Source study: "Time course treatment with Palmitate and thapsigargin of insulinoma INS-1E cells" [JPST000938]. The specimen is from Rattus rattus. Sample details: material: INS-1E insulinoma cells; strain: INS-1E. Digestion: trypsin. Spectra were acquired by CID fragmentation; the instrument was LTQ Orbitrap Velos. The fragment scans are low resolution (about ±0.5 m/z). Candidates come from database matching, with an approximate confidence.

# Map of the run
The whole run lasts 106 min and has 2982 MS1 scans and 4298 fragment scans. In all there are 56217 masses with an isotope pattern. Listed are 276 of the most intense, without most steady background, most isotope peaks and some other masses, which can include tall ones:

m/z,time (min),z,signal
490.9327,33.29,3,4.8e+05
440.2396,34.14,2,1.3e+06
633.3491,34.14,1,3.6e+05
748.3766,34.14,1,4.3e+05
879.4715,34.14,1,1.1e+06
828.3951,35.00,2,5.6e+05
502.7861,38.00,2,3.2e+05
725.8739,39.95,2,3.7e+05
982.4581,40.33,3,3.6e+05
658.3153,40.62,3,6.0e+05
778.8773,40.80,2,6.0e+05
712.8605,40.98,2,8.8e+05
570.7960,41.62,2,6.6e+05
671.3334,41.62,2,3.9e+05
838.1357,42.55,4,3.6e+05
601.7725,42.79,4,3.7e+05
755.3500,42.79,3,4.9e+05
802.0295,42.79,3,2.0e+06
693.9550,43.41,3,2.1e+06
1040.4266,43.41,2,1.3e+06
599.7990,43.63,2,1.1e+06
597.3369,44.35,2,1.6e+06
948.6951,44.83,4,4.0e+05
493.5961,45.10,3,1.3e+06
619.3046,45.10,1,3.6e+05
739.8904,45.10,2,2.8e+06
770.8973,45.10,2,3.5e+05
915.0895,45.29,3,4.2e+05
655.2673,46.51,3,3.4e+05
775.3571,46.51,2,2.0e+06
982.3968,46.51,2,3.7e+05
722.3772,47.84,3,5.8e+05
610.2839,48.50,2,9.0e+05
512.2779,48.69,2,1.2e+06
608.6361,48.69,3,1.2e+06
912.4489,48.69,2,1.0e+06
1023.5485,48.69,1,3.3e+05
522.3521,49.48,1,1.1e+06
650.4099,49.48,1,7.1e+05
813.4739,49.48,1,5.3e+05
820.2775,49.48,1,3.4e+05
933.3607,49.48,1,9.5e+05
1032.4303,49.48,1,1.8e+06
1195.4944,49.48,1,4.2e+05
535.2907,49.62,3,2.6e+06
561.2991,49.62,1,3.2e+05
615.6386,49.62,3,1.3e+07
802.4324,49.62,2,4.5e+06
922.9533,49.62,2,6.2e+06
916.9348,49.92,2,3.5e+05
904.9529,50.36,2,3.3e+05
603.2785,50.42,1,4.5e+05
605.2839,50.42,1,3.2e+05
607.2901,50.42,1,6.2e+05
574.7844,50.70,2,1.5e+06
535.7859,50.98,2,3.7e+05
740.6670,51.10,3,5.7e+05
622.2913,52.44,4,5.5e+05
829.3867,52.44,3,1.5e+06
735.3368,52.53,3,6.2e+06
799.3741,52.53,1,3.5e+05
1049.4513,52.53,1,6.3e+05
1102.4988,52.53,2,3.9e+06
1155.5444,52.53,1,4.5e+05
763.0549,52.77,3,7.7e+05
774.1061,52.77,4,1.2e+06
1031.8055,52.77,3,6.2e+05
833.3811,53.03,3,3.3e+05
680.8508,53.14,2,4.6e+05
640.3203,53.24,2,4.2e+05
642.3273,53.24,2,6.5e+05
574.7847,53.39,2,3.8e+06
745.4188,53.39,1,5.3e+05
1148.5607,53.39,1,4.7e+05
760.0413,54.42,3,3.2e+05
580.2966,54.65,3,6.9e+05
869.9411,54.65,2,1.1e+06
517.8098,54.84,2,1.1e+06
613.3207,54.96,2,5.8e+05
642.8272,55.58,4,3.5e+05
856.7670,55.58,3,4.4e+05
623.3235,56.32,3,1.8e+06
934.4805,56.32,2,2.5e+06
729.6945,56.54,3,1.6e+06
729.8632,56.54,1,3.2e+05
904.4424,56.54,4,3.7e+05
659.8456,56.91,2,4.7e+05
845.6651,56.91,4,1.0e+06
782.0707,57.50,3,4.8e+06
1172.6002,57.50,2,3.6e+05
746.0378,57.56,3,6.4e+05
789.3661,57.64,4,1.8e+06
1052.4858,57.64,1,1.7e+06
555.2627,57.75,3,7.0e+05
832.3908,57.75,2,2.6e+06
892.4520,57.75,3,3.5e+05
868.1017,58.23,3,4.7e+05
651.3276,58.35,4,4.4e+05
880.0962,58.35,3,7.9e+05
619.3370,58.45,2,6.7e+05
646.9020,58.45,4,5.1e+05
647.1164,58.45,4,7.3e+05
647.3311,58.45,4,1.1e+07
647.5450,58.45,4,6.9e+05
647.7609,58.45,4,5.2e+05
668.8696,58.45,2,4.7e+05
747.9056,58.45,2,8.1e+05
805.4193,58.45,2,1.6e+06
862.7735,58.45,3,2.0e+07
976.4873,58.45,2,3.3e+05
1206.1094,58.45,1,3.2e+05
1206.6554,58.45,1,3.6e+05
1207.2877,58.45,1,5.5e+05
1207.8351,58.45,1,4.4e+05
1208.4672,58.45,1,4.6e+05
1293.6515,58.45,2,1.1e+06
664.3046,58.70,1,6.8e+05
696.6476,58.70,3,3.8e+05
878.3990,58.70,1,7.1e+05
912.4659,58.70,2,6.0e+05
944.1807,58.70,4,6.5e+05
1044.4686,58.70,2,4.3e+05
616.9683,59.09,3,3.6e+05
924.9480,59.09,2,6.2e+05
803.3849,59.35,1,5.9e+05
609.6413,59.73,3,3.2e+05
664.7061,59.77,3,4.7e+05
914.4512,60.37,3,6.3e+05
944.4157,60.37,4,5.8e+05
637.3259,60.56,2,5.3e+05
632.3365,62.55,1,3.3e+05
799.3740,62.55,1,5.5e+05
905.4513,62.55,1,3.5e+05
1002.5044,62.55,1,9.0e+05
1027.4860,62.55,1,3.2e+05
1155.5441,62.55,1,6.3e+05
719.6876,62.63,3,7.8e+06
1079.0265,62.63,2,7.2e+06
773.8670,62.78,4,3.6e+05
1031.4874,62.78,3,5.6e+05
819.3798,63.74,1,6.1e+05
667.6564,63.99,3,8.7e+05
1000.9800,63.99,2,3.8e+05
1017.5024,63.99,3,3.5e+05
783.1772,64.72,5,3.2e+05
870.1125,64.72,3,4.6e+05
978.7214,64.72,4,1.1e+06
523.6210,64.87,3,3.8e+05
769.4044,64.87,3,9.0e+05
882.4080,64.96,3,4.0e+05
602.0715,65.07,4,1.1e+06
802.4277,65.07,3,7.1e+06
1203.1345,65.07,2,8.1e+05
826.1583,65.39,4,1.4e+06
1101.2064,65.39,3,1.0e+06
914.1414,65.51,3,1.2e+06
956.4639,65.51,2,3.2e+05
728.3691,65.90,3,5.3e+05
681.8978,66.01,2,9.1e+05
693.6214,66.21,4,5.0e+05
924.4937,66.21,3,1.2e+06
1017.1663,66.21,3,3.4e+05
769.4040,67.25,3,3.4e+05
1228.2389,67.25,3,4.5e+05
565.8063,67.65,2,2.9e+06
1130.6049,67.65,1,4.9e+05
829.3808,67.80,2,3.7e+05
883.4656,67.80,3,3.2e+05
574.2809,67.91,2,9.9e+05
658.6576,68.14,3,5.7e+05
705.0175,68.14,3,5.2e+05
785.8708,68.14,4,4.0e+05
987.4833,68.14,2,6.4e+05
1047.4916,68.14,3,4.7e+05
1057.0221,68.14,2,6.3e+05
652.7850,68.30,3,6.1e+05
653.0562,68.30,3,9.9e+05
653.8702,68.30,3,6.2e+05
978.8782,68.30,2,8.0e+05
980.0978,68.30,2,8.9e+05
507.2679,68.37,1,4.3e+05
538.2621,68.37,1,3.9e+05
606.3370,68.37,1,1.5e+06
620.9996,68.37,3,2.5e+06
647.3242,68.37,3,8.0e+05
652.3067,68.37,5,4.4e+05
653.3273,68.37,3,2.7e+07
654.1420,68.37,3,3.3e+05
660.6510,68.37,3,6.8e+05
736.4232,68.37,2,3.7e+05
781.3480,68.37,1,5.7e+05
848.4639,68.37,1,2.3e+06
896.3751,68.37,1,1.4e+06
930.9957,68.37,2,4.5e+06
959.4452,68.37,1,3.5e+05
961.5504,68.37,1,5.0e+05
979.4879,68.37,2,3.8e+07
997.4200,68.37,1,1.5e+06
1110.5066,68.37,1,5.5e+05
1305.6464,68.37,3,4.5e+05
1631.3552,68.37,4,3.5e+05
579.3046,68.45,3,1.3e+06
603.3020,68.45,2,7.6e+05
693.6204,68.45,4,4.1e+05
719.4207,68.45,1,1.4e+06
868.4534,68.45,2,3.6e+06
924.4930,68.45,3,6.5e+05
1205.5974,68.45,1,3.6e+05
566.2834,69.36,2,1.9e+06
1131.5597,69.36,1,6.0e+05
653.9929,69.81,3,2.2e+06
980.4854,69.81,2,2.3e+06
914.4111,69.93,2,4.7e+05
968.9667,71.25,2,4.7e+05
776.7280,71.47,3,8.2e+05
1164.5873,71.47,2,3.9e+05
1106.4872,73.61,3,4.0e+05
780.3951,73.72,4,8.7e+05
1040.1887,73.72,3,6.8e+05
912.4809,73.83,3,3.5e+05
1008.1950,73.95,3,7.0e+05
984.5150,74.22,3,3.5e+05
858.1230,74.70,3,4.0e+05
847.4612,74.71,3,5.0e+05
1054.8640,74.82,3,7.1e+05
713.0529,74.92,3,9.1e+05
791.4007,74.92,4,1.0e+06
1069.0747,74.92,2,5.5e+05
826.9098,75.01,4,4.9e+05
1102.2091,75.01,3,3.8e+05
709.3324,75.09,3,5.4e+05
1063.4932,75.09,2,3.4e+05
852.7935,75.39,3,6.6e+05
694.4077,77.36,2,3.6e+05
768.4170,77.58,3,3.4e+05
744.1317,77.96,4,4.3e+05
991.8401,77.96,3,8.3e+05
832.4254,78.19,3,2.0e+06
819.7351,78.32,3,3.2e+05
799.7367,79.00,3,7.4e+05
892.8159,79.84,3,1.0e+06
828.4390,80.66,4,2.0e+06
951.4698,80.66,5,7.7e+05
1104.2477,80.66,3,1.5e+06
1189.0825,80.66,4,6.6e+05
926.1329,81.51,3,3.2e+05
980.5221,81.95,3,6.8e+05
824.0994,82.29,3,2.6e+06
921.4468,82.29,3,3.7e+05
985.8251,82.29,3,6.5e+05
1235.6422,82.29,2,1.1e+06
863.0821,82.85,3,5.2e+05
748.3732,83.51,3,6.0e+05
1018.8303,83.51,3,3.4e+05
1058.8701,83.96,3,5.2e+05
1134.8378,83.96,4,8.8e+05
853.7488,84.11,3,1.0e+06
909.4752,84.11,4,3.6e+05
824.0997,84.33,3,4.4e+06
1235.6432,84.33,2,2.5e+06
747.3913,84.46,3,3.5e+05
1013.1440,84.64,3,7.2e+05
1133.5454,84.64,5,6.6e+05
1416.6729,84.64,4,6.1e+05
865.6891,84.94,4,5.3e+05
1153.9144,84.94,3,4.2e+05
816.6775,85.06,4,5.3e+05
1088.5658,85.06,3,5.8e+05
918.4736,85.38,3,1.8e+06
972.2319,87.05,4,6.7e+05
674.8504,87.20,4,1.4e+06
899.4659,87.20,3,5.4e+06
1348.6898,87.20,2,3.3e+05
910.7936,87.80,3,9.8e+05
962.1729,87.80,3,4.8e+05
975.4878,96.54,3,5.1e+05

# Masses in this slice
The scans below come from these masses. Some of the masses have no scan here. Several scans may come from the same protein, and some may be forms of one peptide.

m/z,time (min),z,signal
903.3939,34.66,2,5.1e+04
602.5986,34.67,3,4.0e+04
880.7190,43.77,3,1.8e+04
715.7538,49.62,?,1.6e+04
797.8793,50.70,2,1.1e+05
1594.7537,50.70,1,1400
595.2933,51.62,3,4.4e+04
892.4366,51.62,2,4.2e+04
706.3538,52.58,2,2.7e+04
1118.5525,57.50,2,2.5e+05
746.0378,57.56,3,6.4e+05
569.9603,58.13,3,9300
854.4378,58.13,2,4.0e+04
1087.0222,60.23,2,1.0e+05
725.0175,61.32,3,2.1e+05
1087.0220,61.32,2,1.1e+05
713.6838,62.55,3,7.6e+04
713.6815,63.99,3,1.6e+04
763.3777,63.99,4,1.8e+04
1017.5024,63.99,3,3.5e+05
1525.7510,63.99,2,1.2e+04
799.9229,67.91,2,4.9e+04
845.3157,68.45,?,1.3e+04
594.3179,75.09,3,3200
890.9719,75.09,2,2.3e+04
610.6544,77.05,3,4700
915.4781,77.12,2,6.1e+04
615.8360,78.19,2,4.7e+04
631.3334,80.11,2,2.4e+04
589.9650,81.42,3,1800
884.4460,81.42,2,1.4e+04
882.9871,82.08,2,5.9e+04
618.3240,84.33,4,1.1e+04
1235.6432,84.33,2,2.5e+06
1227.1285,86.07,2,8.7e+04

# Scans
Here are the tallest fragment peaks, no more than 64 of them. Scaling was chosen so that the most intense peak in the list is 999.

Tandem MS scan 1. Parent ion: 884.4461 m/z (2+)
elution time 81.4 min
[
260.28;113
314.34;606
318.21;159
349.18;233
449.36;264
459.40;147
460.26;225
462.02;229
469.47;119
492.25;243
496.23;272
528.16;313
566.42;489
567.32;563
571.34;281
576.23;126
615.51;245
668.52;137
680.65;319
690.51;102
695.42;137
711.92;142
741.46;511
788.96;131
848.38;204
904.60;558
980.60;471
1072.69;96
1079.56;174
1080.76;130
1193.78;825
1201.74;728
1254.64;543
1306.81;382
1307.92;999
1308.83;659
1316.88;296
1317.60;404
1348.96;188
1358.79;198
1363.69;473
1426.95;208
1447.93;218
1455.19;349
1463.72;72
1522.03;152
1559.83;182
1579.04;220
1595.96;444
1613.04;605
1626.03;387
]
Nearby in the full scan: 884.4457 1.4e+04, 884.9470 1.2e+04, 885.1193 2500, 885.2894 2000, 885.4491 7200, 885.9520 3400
Fragment annotation:
- 314.34: y3
- 567.32: b2
- 576.23: y5
- 680.65: b3
- 980.60: b6
- 1079.56: b7
- 1080.76: b7 13C
- 1201.74: y11
- 1307.92: b9
- 1308.83: b9 13C
- 1316.88: y12
- 1426.95: a10
- 1455.19: b10
- 1595.96: b12-NH3
- 1613.04: b12
Rank 1: [+304.2054]-FDLGQDVIDFTGH
Estimated probability: 0.99
Source protein: Rab GDP dissociation inhibitor alpha (Gdi1, P50398, Rattus norvegicus) (or a close relative)

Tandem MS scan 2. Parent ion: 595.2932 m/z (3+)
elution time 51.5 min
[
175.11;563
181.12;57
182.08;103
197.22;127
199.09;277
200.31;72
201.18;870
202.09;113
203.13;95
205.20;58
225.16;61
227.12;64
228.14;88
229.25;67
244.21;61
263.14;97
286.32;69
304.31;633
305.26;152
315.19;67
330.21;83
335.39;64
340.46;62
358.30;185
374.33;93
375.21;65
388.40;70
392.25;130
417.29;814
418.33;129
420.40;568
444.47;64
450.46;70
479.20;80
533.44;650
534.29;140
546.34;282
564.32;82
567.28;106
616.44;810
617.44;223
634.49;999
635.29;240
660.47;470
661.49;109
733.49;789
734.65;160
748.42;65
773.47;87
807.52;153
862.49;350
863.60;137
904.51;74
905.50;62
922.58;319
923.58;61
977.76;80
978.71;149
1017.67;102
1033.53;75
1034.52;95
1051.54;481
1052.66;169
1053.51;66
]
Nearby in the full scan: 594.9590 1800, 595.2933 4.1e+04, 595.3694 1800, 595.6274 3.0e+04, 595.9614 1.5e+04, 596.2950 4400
Fragment annotation:
- 175.11: y1
- 286.32: y2-H2O
- 304.31: y2
- 392.25: a1
- 417.29: y3
- 418.33: y3 13C
- 420.40: b1
- 533.44: b2
- 534.29: b2 13C
- 546.34: y4
- 616.44: b3-H2O
- 617.44: b3-H2O 13C
- 634.49: b3
- 635.29: b3 13C
- 660.47: y5
- 661.49: y5 13C
- 733.49: b4
- 734.65: b4 13C
- 807.52: y6
- 862.49: b5
- 863.60: b5 13C
- 904.51: y7-H2O
- 922.58: y7
- 923.58: y7 13C
- 977.76: b6
- 1033.53: y8-H2O
- 1034.52: y8-NH3
- 1051.54: y8
- 1052.66: y8 13C
Rank 1: [+304.2054]-DITVEDM[+15.9949]NELER
Estimated probability: 0.99
Source protein: Cyclin Y (Ccny, A0A8I5ZU57, Rattus norvegicus)

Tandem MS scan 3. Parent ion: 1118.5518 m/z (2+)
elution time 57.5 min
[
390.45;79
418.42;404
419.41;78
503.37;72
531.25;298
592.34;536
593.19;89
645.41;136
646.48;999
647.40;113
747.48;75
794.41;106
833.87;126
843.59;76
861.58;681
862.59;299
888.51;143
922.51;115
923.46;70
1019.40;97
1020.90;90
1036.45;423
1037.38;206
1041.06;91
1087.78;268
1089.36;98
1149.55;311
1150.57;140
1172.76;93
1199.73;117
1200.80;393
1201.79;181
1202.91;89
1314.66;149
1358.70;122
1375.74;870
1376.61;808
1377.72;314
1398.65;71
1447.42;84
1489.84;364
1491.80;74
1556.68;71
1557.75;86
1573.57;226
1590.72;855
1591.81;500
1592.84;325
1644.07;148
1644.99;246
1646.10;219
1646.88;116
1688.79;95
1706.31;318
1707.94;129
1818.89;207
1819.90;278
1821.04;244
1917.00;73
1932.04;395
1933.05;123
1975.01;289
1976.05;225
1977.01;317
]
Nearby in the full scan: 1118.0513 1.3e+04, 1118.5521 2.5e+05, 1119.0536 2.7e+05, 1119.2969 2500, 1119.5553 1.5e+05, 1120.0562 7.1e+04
Fragment annotation:
- 390.45: a1
- 418.42: b1
- 419.41: b1 13C
- 503.37: a2
- 531.25: b2
- 592.34: y5
- 593.19: y5 13C
- 646.48: b3
- 647.40: b3 13C
- 747.48: b4
- 794.41: y7
- 843.59: b5-H2O
- 861.58: b5
- 862.59: b5 13C
- 922.51: y8
- 923.46: y8 13C
- 1019.40: y9-NH3
- 1036.45: y9
- 1037.38: y9 13C
- 1087.78: b7
- 1149.55: y10
- 1150.57: y10 13C
- 1172.76: a8
- 1200.80: b8
- 1201.79: b8 13C
- 1314.66: b9
- 1358.70: y12-NH3
- 1375.74: y12
- 1376.61: y12 13C
- 1489.84: y13
- 1590.72: y14
- 1591.81: y14 13C
- 1644.99: b12
- 1646.10: b12 13C
- 1688.79: y15-NH3
- 1818.89: y16
- 1819.90: y16 13C
- 1975.01: b15
- 1976.05: b15 13C
Rank 1: [+304.2054]-LLDTNPEINQSDSQDSR
Estimated probability: 0.99
Source protein: E3 ubiquitin-protein ligase TRIP12 (Trip12, F1LP64, Rattus norvegicus)

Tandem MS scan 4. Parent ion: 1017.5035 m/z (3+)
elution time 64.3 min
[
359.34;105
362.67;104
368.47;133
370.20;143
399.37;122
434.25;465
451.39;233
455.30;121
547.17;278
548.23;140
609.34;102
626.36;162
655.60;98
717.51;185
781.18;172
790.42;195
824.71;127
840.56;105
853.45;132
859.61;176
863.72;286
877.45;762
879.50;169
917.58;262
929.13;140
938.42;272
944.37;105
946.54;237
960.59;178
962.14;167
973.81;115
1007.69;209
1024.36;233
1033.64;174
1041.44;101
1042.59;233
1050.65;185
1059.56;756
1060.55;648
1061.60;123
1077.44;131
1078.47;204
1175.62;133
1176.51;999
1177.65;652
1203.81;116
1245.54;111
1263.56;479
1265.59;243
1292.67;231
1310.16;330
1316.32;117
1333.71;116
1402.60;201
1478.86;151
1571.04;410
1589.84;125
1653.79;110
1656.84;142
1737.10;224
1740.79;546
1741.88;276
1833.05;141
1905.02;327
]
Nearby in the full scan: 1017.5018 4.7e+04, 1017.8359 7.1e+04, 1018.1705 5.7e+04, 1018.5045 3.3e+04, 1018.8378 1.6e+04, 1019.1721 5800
Fragment annotation:
- 434.25: b3
- 451.39: y1
- 547.17: b4
- 790.42: b6
- 863.72: y5
- 877.45: b7
- 929.13: y15-H2O^2
- 938.42: y15^2
- 946.54: b8-H2O
- 960.59: y6
- 1059.56: b9-H2O
- 1060.55: b9-H2O 13C
- 1077.44: b9
- 1176.51: b10
- 1177.65: b10 13C
- 1245.54: b11-H2O
- 1263.56: b11
- 1653.79: b15
- 1740.79: b16
- 1741.88: b16 13C
Rank 1: [+42.0106]-M[+15.9949]EDIDQSSLVSSSTDSPPRPPPAFK[+304.2054]
Estimated probability: 0.99
Source protein: Reticulon-4 (Rtn4, Q9JK11, Rattus norvegicus)

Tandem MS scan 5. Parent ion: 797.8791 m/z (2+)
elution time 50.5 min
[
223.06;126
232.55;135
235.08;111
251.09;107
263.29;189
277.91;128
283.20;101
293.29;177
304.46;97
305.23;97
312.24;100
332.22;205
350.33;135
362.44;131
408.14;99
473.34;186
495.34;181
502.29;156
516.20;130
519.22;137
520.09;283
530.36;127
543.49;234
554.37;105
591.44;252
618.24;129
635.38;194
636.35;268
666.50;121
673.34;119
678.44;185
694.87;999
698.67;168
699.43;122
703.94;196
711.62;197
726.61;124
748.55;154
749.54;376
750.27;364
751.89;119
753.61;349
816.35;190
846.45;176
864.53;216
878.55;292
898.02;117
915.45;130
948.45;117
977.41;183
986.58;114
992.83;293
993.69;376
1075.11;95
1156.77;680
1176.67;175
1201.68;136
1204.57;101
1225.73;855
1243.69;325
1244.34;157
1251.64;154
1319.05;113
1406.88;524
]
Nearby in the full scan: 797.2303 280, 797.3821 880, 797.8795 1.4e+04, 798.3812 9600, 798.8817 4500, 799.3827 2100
Fragment annotation:
- 591.44: b3
- 678.44: b4
- 749.54: b5
- 846.45: y7
- 864.53: b6
- 993.69: b7
- 1156.77: b8
- 1225.73: b9-H2O
- 1243.69: b9
- 1406.88: b10
Rank 1: [+304.2054]-SQASADEYSYVA
Estimated probability: 0.99
Source protein: Cullin 2 (Cul2, D4A0H4, Rattus norvegicus)

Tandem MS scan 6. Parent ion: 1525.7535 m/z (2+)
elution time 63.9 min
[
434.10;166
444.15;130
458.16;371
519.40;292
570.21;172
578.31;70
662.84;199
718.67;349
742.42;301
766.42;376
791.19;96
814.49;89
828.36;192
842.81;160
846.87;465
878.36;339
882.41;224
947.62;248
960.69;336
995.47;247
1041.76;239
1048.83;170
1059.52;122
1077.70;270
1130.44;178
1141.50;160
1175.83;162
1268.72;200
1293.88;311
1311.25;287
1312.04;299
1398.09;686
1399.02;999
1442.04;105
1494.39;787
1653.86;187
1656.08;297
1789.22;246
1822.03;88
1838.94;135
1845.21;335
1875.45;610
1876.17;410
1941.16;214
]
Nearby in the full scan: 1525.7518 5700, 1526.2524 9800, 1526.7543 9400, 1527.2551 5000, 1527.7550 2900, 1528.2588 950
Same neutral mass as scan 4, in a different charge state and at about the same time. Recurring here: that scan's b3, b9, b15 and y6.
Fragment annotation:
- 434.10: b3
- 519.40: a4
- 766.42: y4
- 947.62: b8-NH3
- 960.69: y6
- 1059.52: b9-H2O
- 1077.70: b9
- 1311.25: y9
- 1398.09: y10
- 1653.86: b15
- 1875.45: y15
Rank 1: [+42.0106]-M[+15.9949]EDIDQSSLVSSSTDSPPRPPPAFK[+304.2054]
Estimated probability: 0.90
Source protein: Reticulon-4 (Rtn4, Q9JK11, Rattus norvegicus)

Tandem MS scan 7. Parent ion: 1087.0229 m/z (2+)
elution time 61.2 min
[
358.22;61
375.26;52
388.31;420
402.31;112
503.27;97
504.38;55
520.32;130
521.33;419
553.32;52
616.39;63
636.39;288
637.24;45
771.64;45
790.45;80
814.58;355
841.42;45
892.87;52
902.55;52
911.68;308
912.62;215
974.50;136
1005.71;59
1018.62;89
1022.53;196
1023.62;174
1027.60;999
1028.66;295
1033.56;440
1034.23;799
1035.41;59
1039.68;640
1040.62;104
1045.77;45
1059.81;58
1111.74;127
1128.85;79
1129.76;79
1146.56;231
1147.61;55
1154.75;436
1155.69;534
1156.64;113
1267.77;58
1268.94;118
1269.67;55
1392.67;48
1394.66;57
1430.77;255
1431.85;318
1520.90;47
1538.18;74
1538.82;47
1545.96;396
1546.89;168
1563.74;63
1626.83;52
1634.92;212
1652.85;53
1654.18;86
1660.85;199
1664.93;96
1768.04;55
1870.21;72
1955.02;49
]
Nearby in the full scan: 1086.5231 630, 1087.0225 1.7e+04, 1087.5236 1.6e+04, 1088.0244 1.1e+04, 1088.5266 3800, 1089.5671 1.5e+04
Fragment annotation:
- 402.31: y3
- 503.27: y4 or b2-H2O
- 521.33: b2
- 636.39: b3
- 637.24: b3 13C
- 1018.62: y8
- 1027.60: b6
- 1028.66: b6 13C
- 1146.56: y9
- 1147.61: y9 13C
- 1155.69: b7
- 1156.64: b7 13C
- 1268.94: b8
- 1520.90: y12-NH3
- 1634.92: y13-H2O
- 1768.04: y14
Rank 1: [+304.2054]-TDDYLDQP[+15.9949]C[+57.0215]LETINR
Estimated probability: 0.85
Source protein: Rab GDP dissociation inhibitor alpha (Gdi1, P50398, Rattus norvegicus)

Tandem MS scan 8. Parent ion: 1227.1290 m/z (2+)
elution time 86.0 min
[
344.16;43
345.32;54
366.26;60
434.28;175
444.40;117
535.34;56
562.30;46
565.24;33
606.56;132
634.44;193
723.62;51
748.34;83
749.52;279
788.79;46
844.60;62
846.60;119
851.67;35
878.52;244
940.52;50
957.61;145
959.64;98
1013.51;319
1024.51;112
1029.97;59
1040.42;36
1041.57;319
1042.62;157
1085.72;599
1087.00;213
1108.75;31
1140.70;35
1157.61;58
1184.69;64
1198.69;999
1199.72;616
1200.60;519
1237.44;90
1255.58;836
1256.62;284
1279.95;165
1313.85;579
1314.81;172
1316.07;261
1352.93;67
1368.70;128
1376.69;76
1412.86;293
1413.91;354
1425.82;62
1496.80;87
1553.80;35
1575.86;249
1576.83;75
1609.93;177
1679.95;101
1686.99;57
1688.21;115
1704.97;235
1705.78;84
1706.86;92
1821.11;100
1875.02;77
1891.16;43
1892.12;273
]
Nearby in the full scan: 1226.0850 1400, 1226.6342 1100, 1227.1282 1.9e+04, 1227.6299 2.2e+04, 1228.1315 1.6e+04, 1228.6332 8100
Fragment annotation:
- 345.32: y3
- 434.28: b1
- 444.40: y4
- 535.34: a2
- 606.56: a3
- 634.44: b3
- 749.52: b4
- 788.79: y15^2
- 844.60: y8
- 878.52: b5
- 940.52: y9-NH3
- 957.61: y9
- 1013.51: a6
- 1024.51: b6-NH3
- 1041.57: b6
- 1042.62: b6 13C
- 1085.72: y11
- 1140.70: b7
- 1198.69: y12
- 1199.72: y12 13C
- 1255.58: b8
- 1256.62: b8 13C
- 1313.85: y13
- 1314.81: y13 13C
- 1368.70: b9
- 1412.86: y14
- 1425.82: b10
- 1496.80: b11
- 1575.86: y15
- 1576.83: y15 13C
- 1609.93: b12
- 1686.99: y16-H2O
- 1704.97: y16
- 1705.78: y16 13C
- 1891.16: y18
Rank 1: [+304.2054]-EEADEYVDIGALN[-17.0265]GVFVLGR
Estimated probability: 0.70
Source protein: ATP-citrate synthase (Acly, P16638, Rattus norvegicus), if the peptide is right

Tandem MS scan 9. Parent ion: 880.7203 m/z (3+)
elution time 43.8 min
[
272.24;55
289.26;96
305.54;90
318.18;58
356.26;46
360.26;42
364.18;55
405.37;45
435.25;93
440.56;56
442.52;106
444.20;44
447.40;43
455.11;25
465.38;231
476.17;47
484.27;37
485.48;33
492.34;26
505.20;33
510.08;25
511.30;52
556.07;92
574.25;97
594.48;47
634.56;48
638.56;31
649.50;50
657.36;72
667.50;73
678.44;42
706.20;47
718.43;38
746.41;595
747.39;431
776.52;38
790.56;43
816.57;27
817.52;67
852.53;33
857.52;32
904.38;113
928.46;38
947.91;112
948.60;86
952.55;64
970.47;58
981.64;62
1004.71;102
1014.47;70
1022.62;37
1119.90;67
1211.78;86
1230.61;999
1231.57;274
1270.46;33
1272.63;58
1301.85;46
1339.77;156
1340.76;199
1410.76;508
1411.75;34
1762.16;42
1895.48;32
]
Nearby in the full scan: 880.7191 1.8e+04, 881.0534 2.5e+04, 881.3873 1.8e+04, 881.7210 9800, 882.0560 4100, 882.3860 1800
Fragment annotation:
- 272.24: y2-NH3
- 289.26: y2
- 465.38: b1
- 667.50: b3
- 746.41: y6
- 857.52: y7-H2O
- 947.91: b15^2
- 952.55: b6-NH3
- 1004.71: y8
- 1211.78: b8
- 1230.61: y10
- 1231.57: y10 13C
- 1339.77: b10
- 1410.76: b11
Rank 1: [+304.2054]-C[+57.0215]SDSQSLEGAAPEEEPC[+57.0215]AENR
Estimated probability: 0.90
Source protein: TP53-binding protein 1 (Tp53bp1, F1M842, Rattus norvegicus)

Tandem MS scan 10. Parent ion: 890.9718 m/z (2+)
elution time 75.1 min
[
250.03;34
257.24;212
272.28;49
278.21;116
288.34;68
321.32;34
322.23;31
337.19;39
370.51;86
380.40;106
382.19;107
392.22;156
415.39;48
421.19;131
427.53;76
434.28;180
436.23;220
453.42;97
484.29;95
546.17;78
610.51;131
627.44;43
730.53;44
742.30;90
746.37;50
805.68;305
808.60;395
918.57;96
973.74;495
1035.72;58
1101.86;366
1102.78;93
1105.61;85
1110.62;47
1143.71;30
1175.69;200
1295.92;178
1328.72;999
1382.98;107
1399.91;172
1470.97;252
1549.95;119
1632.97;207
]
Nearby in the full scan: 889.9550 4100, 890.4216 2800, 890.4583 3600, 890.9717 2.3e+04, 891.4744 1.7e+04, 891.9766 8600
Fragment annotation:
- 382.19: y3
- 434.28: b1
- 436.23: y4-NH3
- 453.42: y4
- 746.37: b4
- 808.60: y7
- 973.74: b6
- 1035.72: y9
- 1101.86: b7
- 1102.78: b7 13C
- 1328.72: b9
- 1382.98: b10-NH3
- 1399.91: b10
- 1470.97: b11
Rank 1: [+304.2054]-ELAQQVQQVAAEY
Estimated probability: 0.99
Source protein: Probable ATP-dependent RNA helicase DDX5 (Ddx5, A0A8I6G4Y3, Rattus norvegicus)

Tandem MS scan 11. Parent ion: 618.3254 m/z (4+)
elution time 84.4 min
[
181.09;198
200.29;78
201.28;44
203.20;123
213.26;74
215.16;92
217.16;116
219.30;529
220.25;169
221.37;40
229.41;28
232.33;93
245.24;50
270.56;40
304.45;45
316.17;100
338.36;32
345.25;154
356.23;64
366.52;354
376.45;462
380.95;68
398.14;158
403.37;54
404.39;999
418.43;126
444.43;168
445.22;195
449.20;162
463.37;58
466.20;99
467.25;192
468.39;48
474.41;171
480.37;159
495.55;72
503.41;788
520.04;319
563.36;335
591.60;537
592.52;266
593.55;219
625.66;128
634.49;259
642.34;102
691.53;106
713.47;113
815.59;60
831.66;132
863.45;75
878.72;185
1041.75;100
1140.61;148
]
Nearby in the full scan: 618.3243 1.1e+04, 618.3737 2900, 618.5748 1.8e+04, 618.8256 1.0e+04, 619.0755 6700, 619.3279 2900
Fragment annotation:
- 215.16: y2-NH3
- 232.33: y2
- 345.25: y3
- 444.43: y4
- 563.36: b2
- 591.60: y5
- 592.52: y5 13C
- 634.49: b3
- 713.47: b10^2
- 878.72: b5
- 1041.75: b6
- 1140.61: b7
Rank 1: [+304.2054]-EEADEYVDIGALNGVFVLGR
Estimated probability: 0.90
Source protein: ATP-citrate synthase (Acly, P16638, Rattus norvegicus)

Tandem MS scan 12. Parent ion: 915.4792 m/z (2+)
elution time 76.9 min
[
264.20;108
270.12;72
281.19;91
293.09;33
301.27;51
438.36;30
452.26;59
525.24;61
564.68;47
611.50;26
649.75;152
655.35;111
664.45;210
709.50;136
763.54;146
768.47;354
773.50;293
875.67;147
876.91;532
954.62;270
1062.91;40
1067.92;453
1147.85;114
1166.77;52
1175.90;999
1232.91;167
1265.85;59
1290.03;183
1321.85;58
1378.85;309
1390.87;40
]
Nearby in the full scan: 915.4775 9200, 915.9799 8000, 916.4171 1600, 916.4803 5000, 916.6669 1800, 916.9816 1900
Fragment annotation:
- 452.26: b1
- 655.35: y6
- 664.45: b3
- 763.54: b4
- 768.47: y7
- 876.91: b5
- 954.62: y9
- 1062.91: b7
- 1067.92: y10
- 1147.85: a8
- 1166.77: y11
- 1175.90: b8
- 1232.91: b9
- 1265.85: y12
- 1290.03: b10
- 1378.85: y13
- 1390.87: b11
Rank 1: [+304.2054]-M[+15.9949]IVVLGEIGGTEEY
Estimated probability: 0.99
Source protein: ATP-citrate synthase (Acly, P16638, Rattus norvegicus)

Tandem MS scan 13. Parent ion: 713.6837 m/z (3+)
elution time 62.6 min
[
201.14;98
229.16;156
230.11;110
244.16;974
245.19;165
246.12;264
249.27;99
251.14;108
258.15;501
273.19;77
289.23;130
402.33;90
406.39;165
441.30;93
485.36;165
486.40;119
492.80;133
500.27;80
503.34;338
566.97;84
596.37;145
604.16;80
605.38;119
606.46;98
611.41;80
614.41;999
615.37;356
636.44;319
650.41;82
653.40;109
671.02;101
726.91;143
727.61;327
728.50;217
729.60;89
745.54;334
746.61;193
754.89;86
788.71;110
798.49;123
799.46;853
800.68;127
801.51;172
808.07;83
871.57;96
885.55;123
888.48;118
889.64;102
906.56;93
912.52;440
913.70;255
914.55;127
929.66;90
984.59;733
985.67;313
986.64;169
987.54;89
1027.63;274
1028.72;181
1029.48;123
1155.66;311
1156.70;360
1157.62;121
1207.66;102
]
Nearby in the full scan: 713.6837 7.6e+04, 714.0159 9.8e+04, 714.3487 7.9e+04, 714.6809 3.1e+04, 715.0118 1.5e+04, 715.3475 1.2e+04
Against scan 7, this peptide measures about 34.00 Da lighter. Shared peaks include that scan's b3, b6, b7 and y3. Shifted by that mass: scan 7's y8 to 984.59.
Fragment annotation:
- 289.23: y2
- 402.33: y3
- 406.39: b1
- 485.36: y4-H2O
- 492.80: y8^2
- 503.34: y4
- 596.37: y5-H2O
- 614.41: y5
- 615.37: y5 13C
- 636.44: b3
- 671.02: y11^2
- 727.61: y6
- 799.46: b4
- 912.52: b5
- 913.70: b5 13C
- 984.59: y8
- 985.67: y8 13C
- 1027.63: b6
- 1028.72: b6 13C
- 1155.66: b7
Rank 1: [+304.2054]-TDDYLDQPC[+57.0215]LE[-18.0106]TINR
Estimated probability: 0.50
Alternatives: [+304.2054]-TDDYLDQPC[+57.0215]LET[-18.0106]INR (confidence 0.35)
The doubt is over which residue is modified.
Source protein: Rab GDP dissociation inhibitor alpha (Gdi1, P50398, Rattus norvegicus)

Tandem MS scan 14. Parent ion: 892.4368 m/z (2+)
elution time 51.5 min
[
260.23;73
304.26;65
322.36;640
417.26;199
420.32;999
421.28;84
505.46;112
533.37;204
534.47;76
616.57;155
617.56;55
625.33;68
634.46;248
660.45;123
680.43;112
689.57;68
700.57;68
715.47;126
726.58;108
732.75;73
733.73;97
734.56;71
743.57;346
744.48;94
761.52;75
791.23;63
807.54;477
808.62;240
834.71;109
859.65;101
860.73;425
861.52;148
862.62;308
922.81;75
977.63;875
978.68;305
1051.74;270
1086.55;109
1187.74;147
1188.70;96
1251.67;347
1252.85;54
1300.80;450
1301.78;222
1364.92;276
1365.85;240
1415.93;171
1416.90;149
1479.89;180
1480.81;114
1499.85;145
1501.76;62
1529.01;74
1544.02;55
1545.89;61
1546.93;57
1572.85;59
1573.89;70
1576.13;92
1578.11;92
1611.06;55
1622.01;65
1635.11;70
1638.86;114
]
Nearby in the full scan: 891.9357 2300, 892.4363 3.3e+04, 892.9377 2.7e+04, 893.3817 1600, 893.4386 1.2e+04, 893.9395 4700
Same neutral mass as scan 2, at another charge and at about the same time. Shared peaks include scan 2's b4, b5, b6, y2, y3, y5, y6 and y8.
Fragment annotation:
- 304.26: y2
- 417.26: y3
- 420.32: b1
- 421.28: b1 13C
- 505.46: a2
- 533.37: b2
- 534.47: b2 13C
- 616.57: b3-H2O
- 617.56: b3-H2O 13C
- 634.46: b3
- 660.45: y5
- 715.47: b4-H2O
- 733.73: b4
- 807.54: y6
- 808.62: y6 13C
- 834.71: a5
- 862.62: b5
- 977.63: b6
- 978.68: b6 13C
- 1051.74: y8
- 1251.67: y10
- 1252.85: y10 13C
- 1364.92: y11
- 1365.85: y11 13C
Rank 1: [+304.2054]-DITVEDM[+15.9949]NELER
Estimated probability: 0.99
Source protein: Cyclin Y (Ccny, A0A8I5ZU57, Rattus norvegicus)

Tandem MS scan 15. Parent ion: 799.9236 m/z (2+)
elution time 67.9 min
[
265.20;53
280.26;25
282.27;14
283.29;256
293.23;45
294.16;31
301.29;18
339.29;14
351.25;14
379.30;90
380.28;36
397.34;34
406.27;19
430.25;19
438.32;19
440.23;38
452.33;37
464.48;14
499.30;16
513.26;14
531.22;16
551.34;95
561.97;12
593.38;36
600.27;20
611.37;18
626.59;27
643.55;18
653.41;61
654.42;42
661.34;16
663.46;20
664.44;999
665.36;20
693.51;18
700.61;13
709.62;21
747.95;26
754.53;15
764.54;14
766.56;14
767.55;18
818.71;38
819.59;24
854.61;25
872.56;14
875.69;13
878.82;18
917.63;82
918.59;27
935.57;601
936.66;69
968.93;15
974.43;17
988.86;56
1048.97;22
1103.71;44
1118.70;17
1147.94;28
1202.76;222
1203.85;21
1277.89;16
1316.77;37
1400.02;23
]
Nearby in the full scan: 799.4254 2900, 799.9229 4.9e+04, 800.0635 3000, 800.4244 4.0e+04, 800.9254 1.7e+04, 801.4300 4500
Fragment annotation:
- 265.20: y2-H2O
- 283.29: y2
- 379.30: y3-H2O
- 397.34: y3
- 452.33: b1
- 551.34: b2
- 593.38: y5-H2O
- 664.44: b3
- 665.36: b3 13C
- 818.71: b5
- 819.59: b5 13C
- 917.63: y9-H2O
- 935.57: y9
- 936.66: y9 13C
- 988.86: b7
- 1103.71: b8
- 1202.76: b9
- 1203.85: b9 13C
- 1316.77: b10
- 1400.02: b11-H2O
Rank 1: [+304.2054]-M[+15.9949]VIPGGIDVNTY
Estimated probability: 0.99
Source protein: Dihydropyrimidinase-related protein 1 (Crmp1, Q62950, Rattus norvegicus)

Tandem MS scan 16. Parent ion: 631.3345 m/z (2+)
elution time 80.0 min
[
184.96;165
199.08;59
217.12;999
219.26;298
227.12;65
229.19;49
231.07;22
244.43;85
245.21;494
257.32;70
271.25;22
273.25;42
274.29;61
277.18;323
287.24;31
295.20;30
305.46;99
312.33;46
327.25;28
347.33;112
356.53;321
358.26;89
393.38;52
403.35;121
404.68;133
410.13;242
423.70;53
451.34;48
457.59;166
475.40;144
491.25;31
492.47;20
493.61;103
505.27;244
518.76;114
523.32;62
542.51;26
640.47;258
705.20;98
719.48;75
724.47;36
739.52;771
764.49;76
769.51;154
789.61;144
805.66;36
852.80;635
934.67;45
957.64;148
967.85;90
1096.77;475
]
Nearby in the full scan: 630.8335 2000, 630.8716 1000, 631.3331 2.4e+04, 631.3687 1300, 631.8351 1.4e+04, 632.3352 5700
Fragment annotation: none
Rank 1: no reliable match

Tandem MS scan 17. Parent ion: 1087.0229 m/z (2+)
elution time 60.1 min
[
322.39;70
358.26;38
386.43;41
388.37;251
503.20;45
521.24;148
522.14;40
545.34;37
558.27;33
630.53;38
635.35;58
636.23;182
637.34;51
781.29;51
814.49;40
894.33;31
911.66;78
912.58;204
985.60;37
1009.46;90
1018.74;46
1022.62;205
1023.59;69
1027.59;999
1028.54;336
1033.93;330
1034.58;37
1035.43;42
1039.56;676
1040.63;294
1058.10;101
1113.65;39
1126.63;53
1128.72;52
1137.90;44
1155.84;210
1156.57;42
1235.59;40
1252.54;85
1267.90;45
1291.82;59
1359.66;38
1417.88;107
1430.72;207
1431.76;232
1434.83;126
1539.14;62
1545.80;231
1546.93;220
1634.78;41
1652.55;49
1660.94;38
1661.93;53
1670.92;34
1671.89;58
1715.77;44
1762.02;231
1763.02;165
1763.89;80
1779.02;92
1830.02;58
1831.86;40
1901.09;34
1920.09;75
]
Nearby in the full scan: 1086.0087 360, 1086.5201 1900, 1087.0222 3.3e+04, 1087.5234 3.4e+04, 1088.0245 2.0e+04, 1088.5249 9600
Fragment annotation:
- 521.24: b2
- 522.14: b2 13C
- 636.23: b3
- 637.34: b3 13C
- 781.29: b4-H2O
- 912.58: b5
- 1009.46: b6-H2O
- 1018.74: y8
- 1027.59: b6
- 1028.54: b6 13C
- 1128.72: y9-H2O
- 1155.84: b7
- 1634.78: y13-H2O
- 1670.92: b11
Rank 1: [+304.2054]-TDDYLDQP[+15.9949]C[+57.0215]LETINR
Estimated probability: 0.30
Source protein: Rab GDP dissociation inhibitor alpha (Gdi1, P50398, Rattus norvegicus), if the peptide is right

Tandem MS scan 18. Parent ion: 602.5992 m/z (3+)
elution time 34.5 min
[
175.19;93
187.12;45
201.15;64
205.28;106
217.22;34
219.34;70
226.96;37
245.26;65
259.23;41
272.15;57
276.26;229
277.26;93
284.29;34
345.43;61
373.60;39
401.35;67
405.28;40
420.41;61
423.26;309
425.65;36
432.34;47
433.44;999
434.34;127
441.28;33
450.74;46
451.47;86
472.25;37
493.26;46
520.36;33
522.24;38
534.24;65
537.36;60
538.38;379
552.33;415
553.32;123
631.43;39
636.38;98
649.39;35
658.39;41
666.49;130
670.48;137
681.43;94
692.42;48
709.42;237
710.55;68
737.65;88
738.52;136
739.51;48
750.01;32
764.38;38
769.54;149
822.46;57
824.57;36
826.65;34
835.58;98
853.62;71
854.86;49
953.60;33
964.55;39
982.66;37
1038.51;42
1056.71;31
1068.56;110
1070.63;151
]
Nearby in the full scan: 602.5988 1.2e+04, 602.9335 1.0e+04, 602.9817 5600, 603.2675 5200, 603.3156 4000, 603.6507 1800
Fragment annotation:
- 175.19: y1
- 259.23: y2-NH3
- 276.26: y2
- 423.26: y3
- 433.44: b1
- 434.34: b1 13C
- 552.33: y4
- 553.32: y4 13C
- 681.43: y5 or a3
- 709.42: b3
- 710.55: b3 13C
- 738.52: y6
- 739.51: y6 13C
- 824.57: b4
- 953.60: b5
- 1068.56: b6
Rank 1: [+304.2054]-QFEDEDGEEM[+15.9949]TR
Estimated probability: 0.99
Source protein: Apoptotic chromatin condensation inducer 1 (Acin1, A0A8I5Y5F2, Rattus norvegicus)

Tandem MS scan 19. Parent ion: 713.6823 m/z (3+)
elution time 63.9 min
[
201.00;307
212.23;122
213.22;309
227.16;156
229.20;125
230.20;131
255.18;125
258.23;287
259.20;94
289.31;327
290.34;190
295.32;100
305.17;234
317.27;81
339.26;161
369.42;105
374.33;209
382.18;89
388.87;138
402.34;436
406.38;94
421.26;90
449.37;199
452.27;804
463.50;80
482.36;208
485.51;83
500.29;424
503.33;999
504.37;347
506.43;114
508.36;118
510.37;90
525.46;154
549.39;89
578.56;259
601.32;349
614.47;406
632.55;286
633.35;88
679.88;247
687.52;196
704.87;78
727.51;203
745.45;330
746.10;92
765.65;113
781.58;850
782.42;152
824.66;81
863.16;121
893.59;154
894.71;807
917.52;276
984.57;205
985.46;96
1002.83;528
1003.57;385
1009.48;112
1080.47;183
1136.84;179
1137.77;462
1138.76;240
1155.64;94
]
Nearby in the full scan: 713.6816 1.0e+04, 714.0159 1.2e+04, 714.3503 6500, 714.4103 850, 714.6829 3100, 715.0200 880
Fragment annotation: none
Rank 1: none found

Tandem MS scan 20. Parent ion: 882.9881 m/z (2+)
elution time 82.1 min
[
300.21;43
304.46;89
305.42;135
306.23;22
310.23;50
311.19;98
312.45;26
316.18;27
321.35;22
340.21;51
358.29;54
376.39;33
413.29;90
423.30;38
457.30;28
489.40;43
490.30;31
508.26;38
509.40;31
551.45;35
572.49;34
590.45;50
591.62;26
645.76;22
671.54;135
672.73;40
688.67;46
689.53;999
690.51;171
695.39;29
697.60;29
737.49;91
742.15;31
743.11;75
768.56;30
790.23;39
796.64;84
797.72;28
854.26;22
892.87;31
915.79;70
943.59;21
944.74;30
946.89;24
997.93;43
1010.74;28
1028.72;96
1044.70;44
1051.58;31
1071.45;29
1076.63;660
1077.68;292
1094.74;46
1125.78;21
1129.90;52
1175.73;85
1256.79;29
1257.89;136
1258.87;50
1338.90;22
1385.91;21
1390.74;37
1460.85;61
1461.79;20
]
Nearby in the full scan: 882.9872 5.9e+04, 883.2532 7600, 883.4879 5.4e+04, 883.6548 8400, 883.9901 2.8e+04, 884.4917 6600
Fragment annotation:
- 376.39: b1
- 489.40: b2
- 508.26: y4
- 572.49: b3-H2O
- 590.45: b3
- 591.62: b3 13C
- 671.54: b4-H2O
- 672.73: b4-H2O 13C
- 689.53: b4
- 690.51: b4 13C
- 737.49: y6
- 768.56: b5-H2O
- 915.79: b6
- 1010.74: b7-H2O
- 1028.72: b7
- 1076.63: y9
- 1077.68: y9 13C
- 1129.90: b8
- 1175.73: y10
- 1257.89: b9
- 1258.87: b9 13C
- 1385.91: b10
Rank 1: [+304.2054]-ALTVPELTQQVFD
Estimated probability: 0.99
Source protein: Tubulin beta-5 chain (Tubb5, P69897, Rattus norvegicus)

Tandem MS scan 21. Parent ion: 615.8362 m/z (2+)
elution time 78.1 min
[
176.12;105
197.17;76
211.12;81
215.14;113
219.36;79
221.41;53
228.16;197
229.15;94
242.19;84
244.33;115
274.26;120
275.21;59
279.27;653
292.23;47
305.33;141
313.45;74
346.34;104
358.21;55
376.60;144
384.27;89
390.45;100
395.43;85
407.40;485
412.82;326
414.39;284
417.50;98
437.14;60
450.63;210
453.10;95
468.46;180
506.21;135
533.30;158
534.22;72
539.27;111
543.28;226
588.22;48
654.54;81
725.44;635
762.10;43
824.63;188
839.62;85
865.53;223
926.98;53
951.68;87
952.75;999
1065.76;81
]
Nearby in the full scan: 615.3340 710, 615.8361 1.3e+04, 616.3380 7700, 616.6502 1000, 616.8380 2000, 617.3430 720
Fragment annotation:
- 279.27: y2
- 376.60: b1
- 407.40: y3
- 506.21: y4
- 539.27: b2
- 654.54: b3
- 725.44: b4
- 824.63: b5
- 952.75: b6
- 1065.76: b7
Rank 1: [+304.2054]-AYDAVQLF
Estimated probability: 0.99
Source protein: Guanine nucleotide-binding protein G(z) subunit alpha (Gnaz, P19627, Rattus norvegicus)

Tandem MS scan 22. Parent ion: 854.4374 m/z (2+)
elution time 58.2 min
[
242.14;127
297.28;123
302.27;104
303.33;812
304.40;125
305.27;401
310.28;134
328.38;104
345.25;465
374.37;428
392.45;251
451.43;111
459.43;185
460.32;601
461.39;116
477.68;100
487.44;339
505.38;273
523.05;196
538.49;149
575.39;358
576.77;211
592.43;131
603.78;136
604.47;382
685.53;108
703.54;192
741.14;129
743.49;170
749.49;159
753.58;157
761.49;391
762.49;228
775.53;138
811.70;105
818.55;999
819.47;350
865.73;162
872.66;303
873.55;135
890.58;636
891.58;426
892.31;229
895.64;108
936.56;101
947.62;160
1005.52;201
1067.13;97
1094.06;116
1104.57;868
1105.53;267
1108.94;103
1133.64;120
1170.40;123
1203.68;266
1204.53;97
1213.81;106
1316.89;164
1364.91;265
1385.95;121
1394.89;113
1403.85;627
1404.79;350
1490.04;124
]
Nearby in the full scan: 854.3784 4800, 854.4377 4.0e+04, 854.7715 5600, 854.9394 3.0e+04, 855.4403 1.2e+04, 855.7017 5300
Fragment annotation:
- 328.38: y3-NH3
- 345.25: y3
- 392.45: b1
- 460.32: y4
- 461.39: y4 13C
- 487.44: b2-H2O
- 505.38: b2
- 575.39: y5
- 604.47: b3
- 685.53: b4-H2O
- 703.54: b4
- 761.49: y7
- 762.49: y7 13C
- 818.55: b5
- 819.47: b5 13C
- 890.58: y8
- 891.58: y8 13C
- 947.62: b6
- 1005.52: y9
- 1104.57: y10
- 1105.53: y10 13C
- 1133.64: b8
- 1203.68: y11
- 1204.53: y11 13C
Rank 1: [+304.2054]-SLVVDEGEDDLGR
Estimated probability: 0.99
Source protein: Copper chaperone for superoxide dismutase (Ccs, Q9JK72, Rattus norvegicus)

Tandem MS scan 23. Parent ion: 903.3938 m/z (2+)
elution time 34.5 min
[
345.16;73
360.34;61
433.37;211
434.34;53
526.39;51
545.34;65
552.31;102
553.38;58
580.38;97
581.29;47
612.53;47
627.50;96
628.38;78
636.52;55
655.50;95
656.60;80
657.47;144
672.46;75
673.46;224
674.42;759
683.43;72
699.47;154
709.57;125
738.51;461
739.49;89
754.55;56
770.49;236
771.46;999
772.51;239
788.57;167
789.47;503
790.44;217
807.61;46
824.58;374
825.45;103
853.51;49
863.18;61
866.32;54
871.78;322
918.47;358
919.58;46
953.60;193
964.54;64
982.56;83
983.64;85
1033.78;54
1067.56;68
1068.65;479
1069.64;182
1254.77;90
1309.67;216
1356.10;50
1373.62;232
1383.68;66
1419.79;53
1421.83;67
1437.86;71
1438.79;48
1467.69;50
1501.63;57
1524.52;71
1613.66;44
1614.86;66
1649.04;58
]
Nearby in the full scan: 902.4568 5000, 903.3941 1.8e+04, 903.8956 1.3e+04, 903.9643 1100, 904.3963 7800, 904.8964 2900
Same neutral mass as scan 18, in a different charge state and at about the same time. Shared peaks include scan 18's b1, b3, b4, b5, b6, y4 and y6.
Fragment annotation:
- 433.37: b1
- 434.34: b1 13C
- 552.31: y4
- 580.38: b2
- 581.29: b2 13C
- 709.57: b3
- 738.51: y6
- 739.49: y6 13C
- 807.61: b4-NH3
- 824.58: b4
- 825.45: b4 13C
- 853.51: y7
- 953.60: b5
- 964.54: y8-H2O
- 982.56: y8
- 1068.65: b6
- 1069.64: b6 13C
- 1254.77: b8
- 1373.62: y11
- 1383.68: b9
- 1613.66: b11-H2O
- 1614.86: b11-NH3
Rank 1: [+304.2054]-QFEDEDGEEM[+15.9949]TR
Estimated probability: 0.99
Source protein: Apoptotic chromatin condensation inducer 1 (Acin1, A0A8I5Y5F2, Rattus norvegicus)

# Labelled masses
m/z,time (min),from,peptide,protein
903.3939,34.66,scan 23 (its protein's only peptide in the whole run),[+304.2054]-QFEDEDGEEM[+15.9949]TR,Acin1 (rests on one peptide)
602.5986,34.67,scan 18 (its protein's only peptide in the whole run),[+304.2054]-QFEDEDGEEM[+15.9949]TR,Acin1 (rests on one peptide)
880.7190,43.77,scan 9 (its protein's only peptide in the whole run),[+304.2054]-C[+57.0215]SDSQSLEGAAPEEEPC[+57.0215]AENR,Tp53bp1 (rests on one peptide)
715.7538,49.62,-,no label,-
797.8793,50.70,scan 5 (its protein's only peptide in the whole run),[+304.2054]-SQASADEYSYVA,Cul2 (rests on one peptide)
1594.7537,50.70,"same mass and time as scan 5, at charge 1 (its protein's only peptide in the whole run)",[+304.2054]-SQASADEYSYVA,Cul2 (rests on one peptide)
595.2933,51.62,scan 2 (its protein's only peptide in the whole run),[+304.2054]-DITVEDM[+15.9949]NELER,Ccny (rests on one peptide)
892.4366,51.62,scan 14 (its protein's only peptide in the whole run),[+304.2054]-DITVEDM[+15.9949]NELER,Ccny (rests on one peptide)
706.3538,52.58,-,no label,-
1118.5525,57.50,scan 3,[+304.2054]-LLDTNPEINQSDSQDSR,Trip12
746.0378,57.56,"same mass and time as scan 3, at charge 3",[+304.2054]-LLDTNPEINQSDSQDSR,Trip12
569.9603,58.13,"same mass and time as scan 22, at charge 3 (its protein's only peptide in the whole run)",[+304.2054]-SLVVDEGEDDLGR,Ccs (rests on one peptide)
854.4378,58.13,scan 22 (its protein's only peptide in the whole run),[+304.2054]-SLVVDEGEDDLGR,Ccs (rests on one peptide)
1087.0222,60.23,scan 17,[+304.2054]-TDDYLDQP[+15.9949]C[+57.0215]LETINR (only a guess),"Gdi1, if the peptide is right"
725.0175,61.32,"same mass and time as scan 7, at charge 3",[+304.2054]-TDDYLDQP[+15.9949]C[+57.0215]LETINR,Gdi1
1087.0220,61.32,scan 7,[+304.2054]-TDDYLDQP[+15.9949]C[+57.0215]LETINR,Gdi1
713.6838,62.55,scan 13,[+304.2054]-TDDYLDQPC[+57.0215]LE[-18.0106]TINR (site uncertain),Gdi1
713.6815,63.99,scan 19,no label,-
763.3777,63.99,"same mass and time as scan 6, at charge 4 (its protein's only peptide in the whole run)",[+42.0106]-M[+15.9949]EDIDQSSLVSSSTDSPPRPPPAFK[+304.2054],Rtn4 (rests on one peptide)
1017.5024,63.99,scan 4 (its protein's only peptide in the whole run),[+42.0106]-M[+15.9949]EDIDQSSLVSSSTDSPPRPPPAFK[+304.2054],Rtn4 (rests on one peptide)
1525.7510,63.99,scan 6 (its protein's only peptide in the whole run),[+42.0106]-M[+15.9949]EDIDQSSLVSSSTDSPPRPPPAFK[+304.2054],Rtn4 (rests on one peptide)
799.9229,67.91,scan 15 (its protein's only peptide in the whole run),[+304.2054]-M[+15.9949]VIPGGIDVNTY,Crmp1 (rests on one peptide)
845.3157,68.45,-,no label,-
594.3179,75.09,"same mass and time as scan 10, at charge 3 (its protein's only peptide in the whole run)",[+304.2054]-ELAQQVQQVAAEY,Ddx5 (rests on one peptide)
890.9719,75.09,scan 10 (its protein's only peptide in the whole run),[+304.2054]-ELAQQVQQVAAEY,Ddx5 (rests on one peptide)
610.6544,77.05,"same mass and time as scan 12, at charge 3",[+304.2054]-M[+15.9949]IVVLGEIGGTEEY,Acly
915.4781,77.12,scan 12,[+304.2054]-M[+15.9949]IVVLGEIGGTEEY,Acly
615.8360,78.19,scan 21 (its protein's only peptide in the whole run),[+304.2054]-AYDAVQLF,Gnaz (rests on one peptide)
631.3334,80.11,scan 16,no label,-
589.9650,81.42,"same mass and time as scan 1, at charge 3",[+304.2054]-FDLGQDVIDFTGH,Gdi1 (or a close relative)
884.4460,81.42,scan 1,[+304.2054]-FDLGQDVIDFTGH,Gdi1 (or a close relative)
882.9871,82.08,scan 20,[+304.2054]-ALTVPELTQQVFD,Tubb5
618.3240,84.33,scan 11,[+304.2054]-EEADEYVDIGALNGVFVLGR,Acly
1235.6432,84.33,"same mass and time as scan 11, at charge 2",[+304.2054]-EEADEYVDIGALNGVFVLGR,Acly
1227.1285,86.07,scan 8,[+304.2054]-EEADEYVDIGALN[-17.0265]GVFVLGR (uncertain),"Acly, if the peptide is right"

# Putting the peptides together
- Scans 1, 7 and 13: 2 peptides of Rab GDP dissociation inhibitor alpha (Gdi1, P50398, Rattus norvegicus). These scans cover residues 175-187 and 194-208 of its 447 residues. 1 of the peptides could also come from a close relative. Scan 17 may belong here too.
- Scans 11 and 12: 2 peptides of ATP-citrate synthase (Acly, P16638, Rattus norvegicus). These scans cover residues 711-724 and 1045-1064 of its 1100 residues. Scan 8 may belong here too.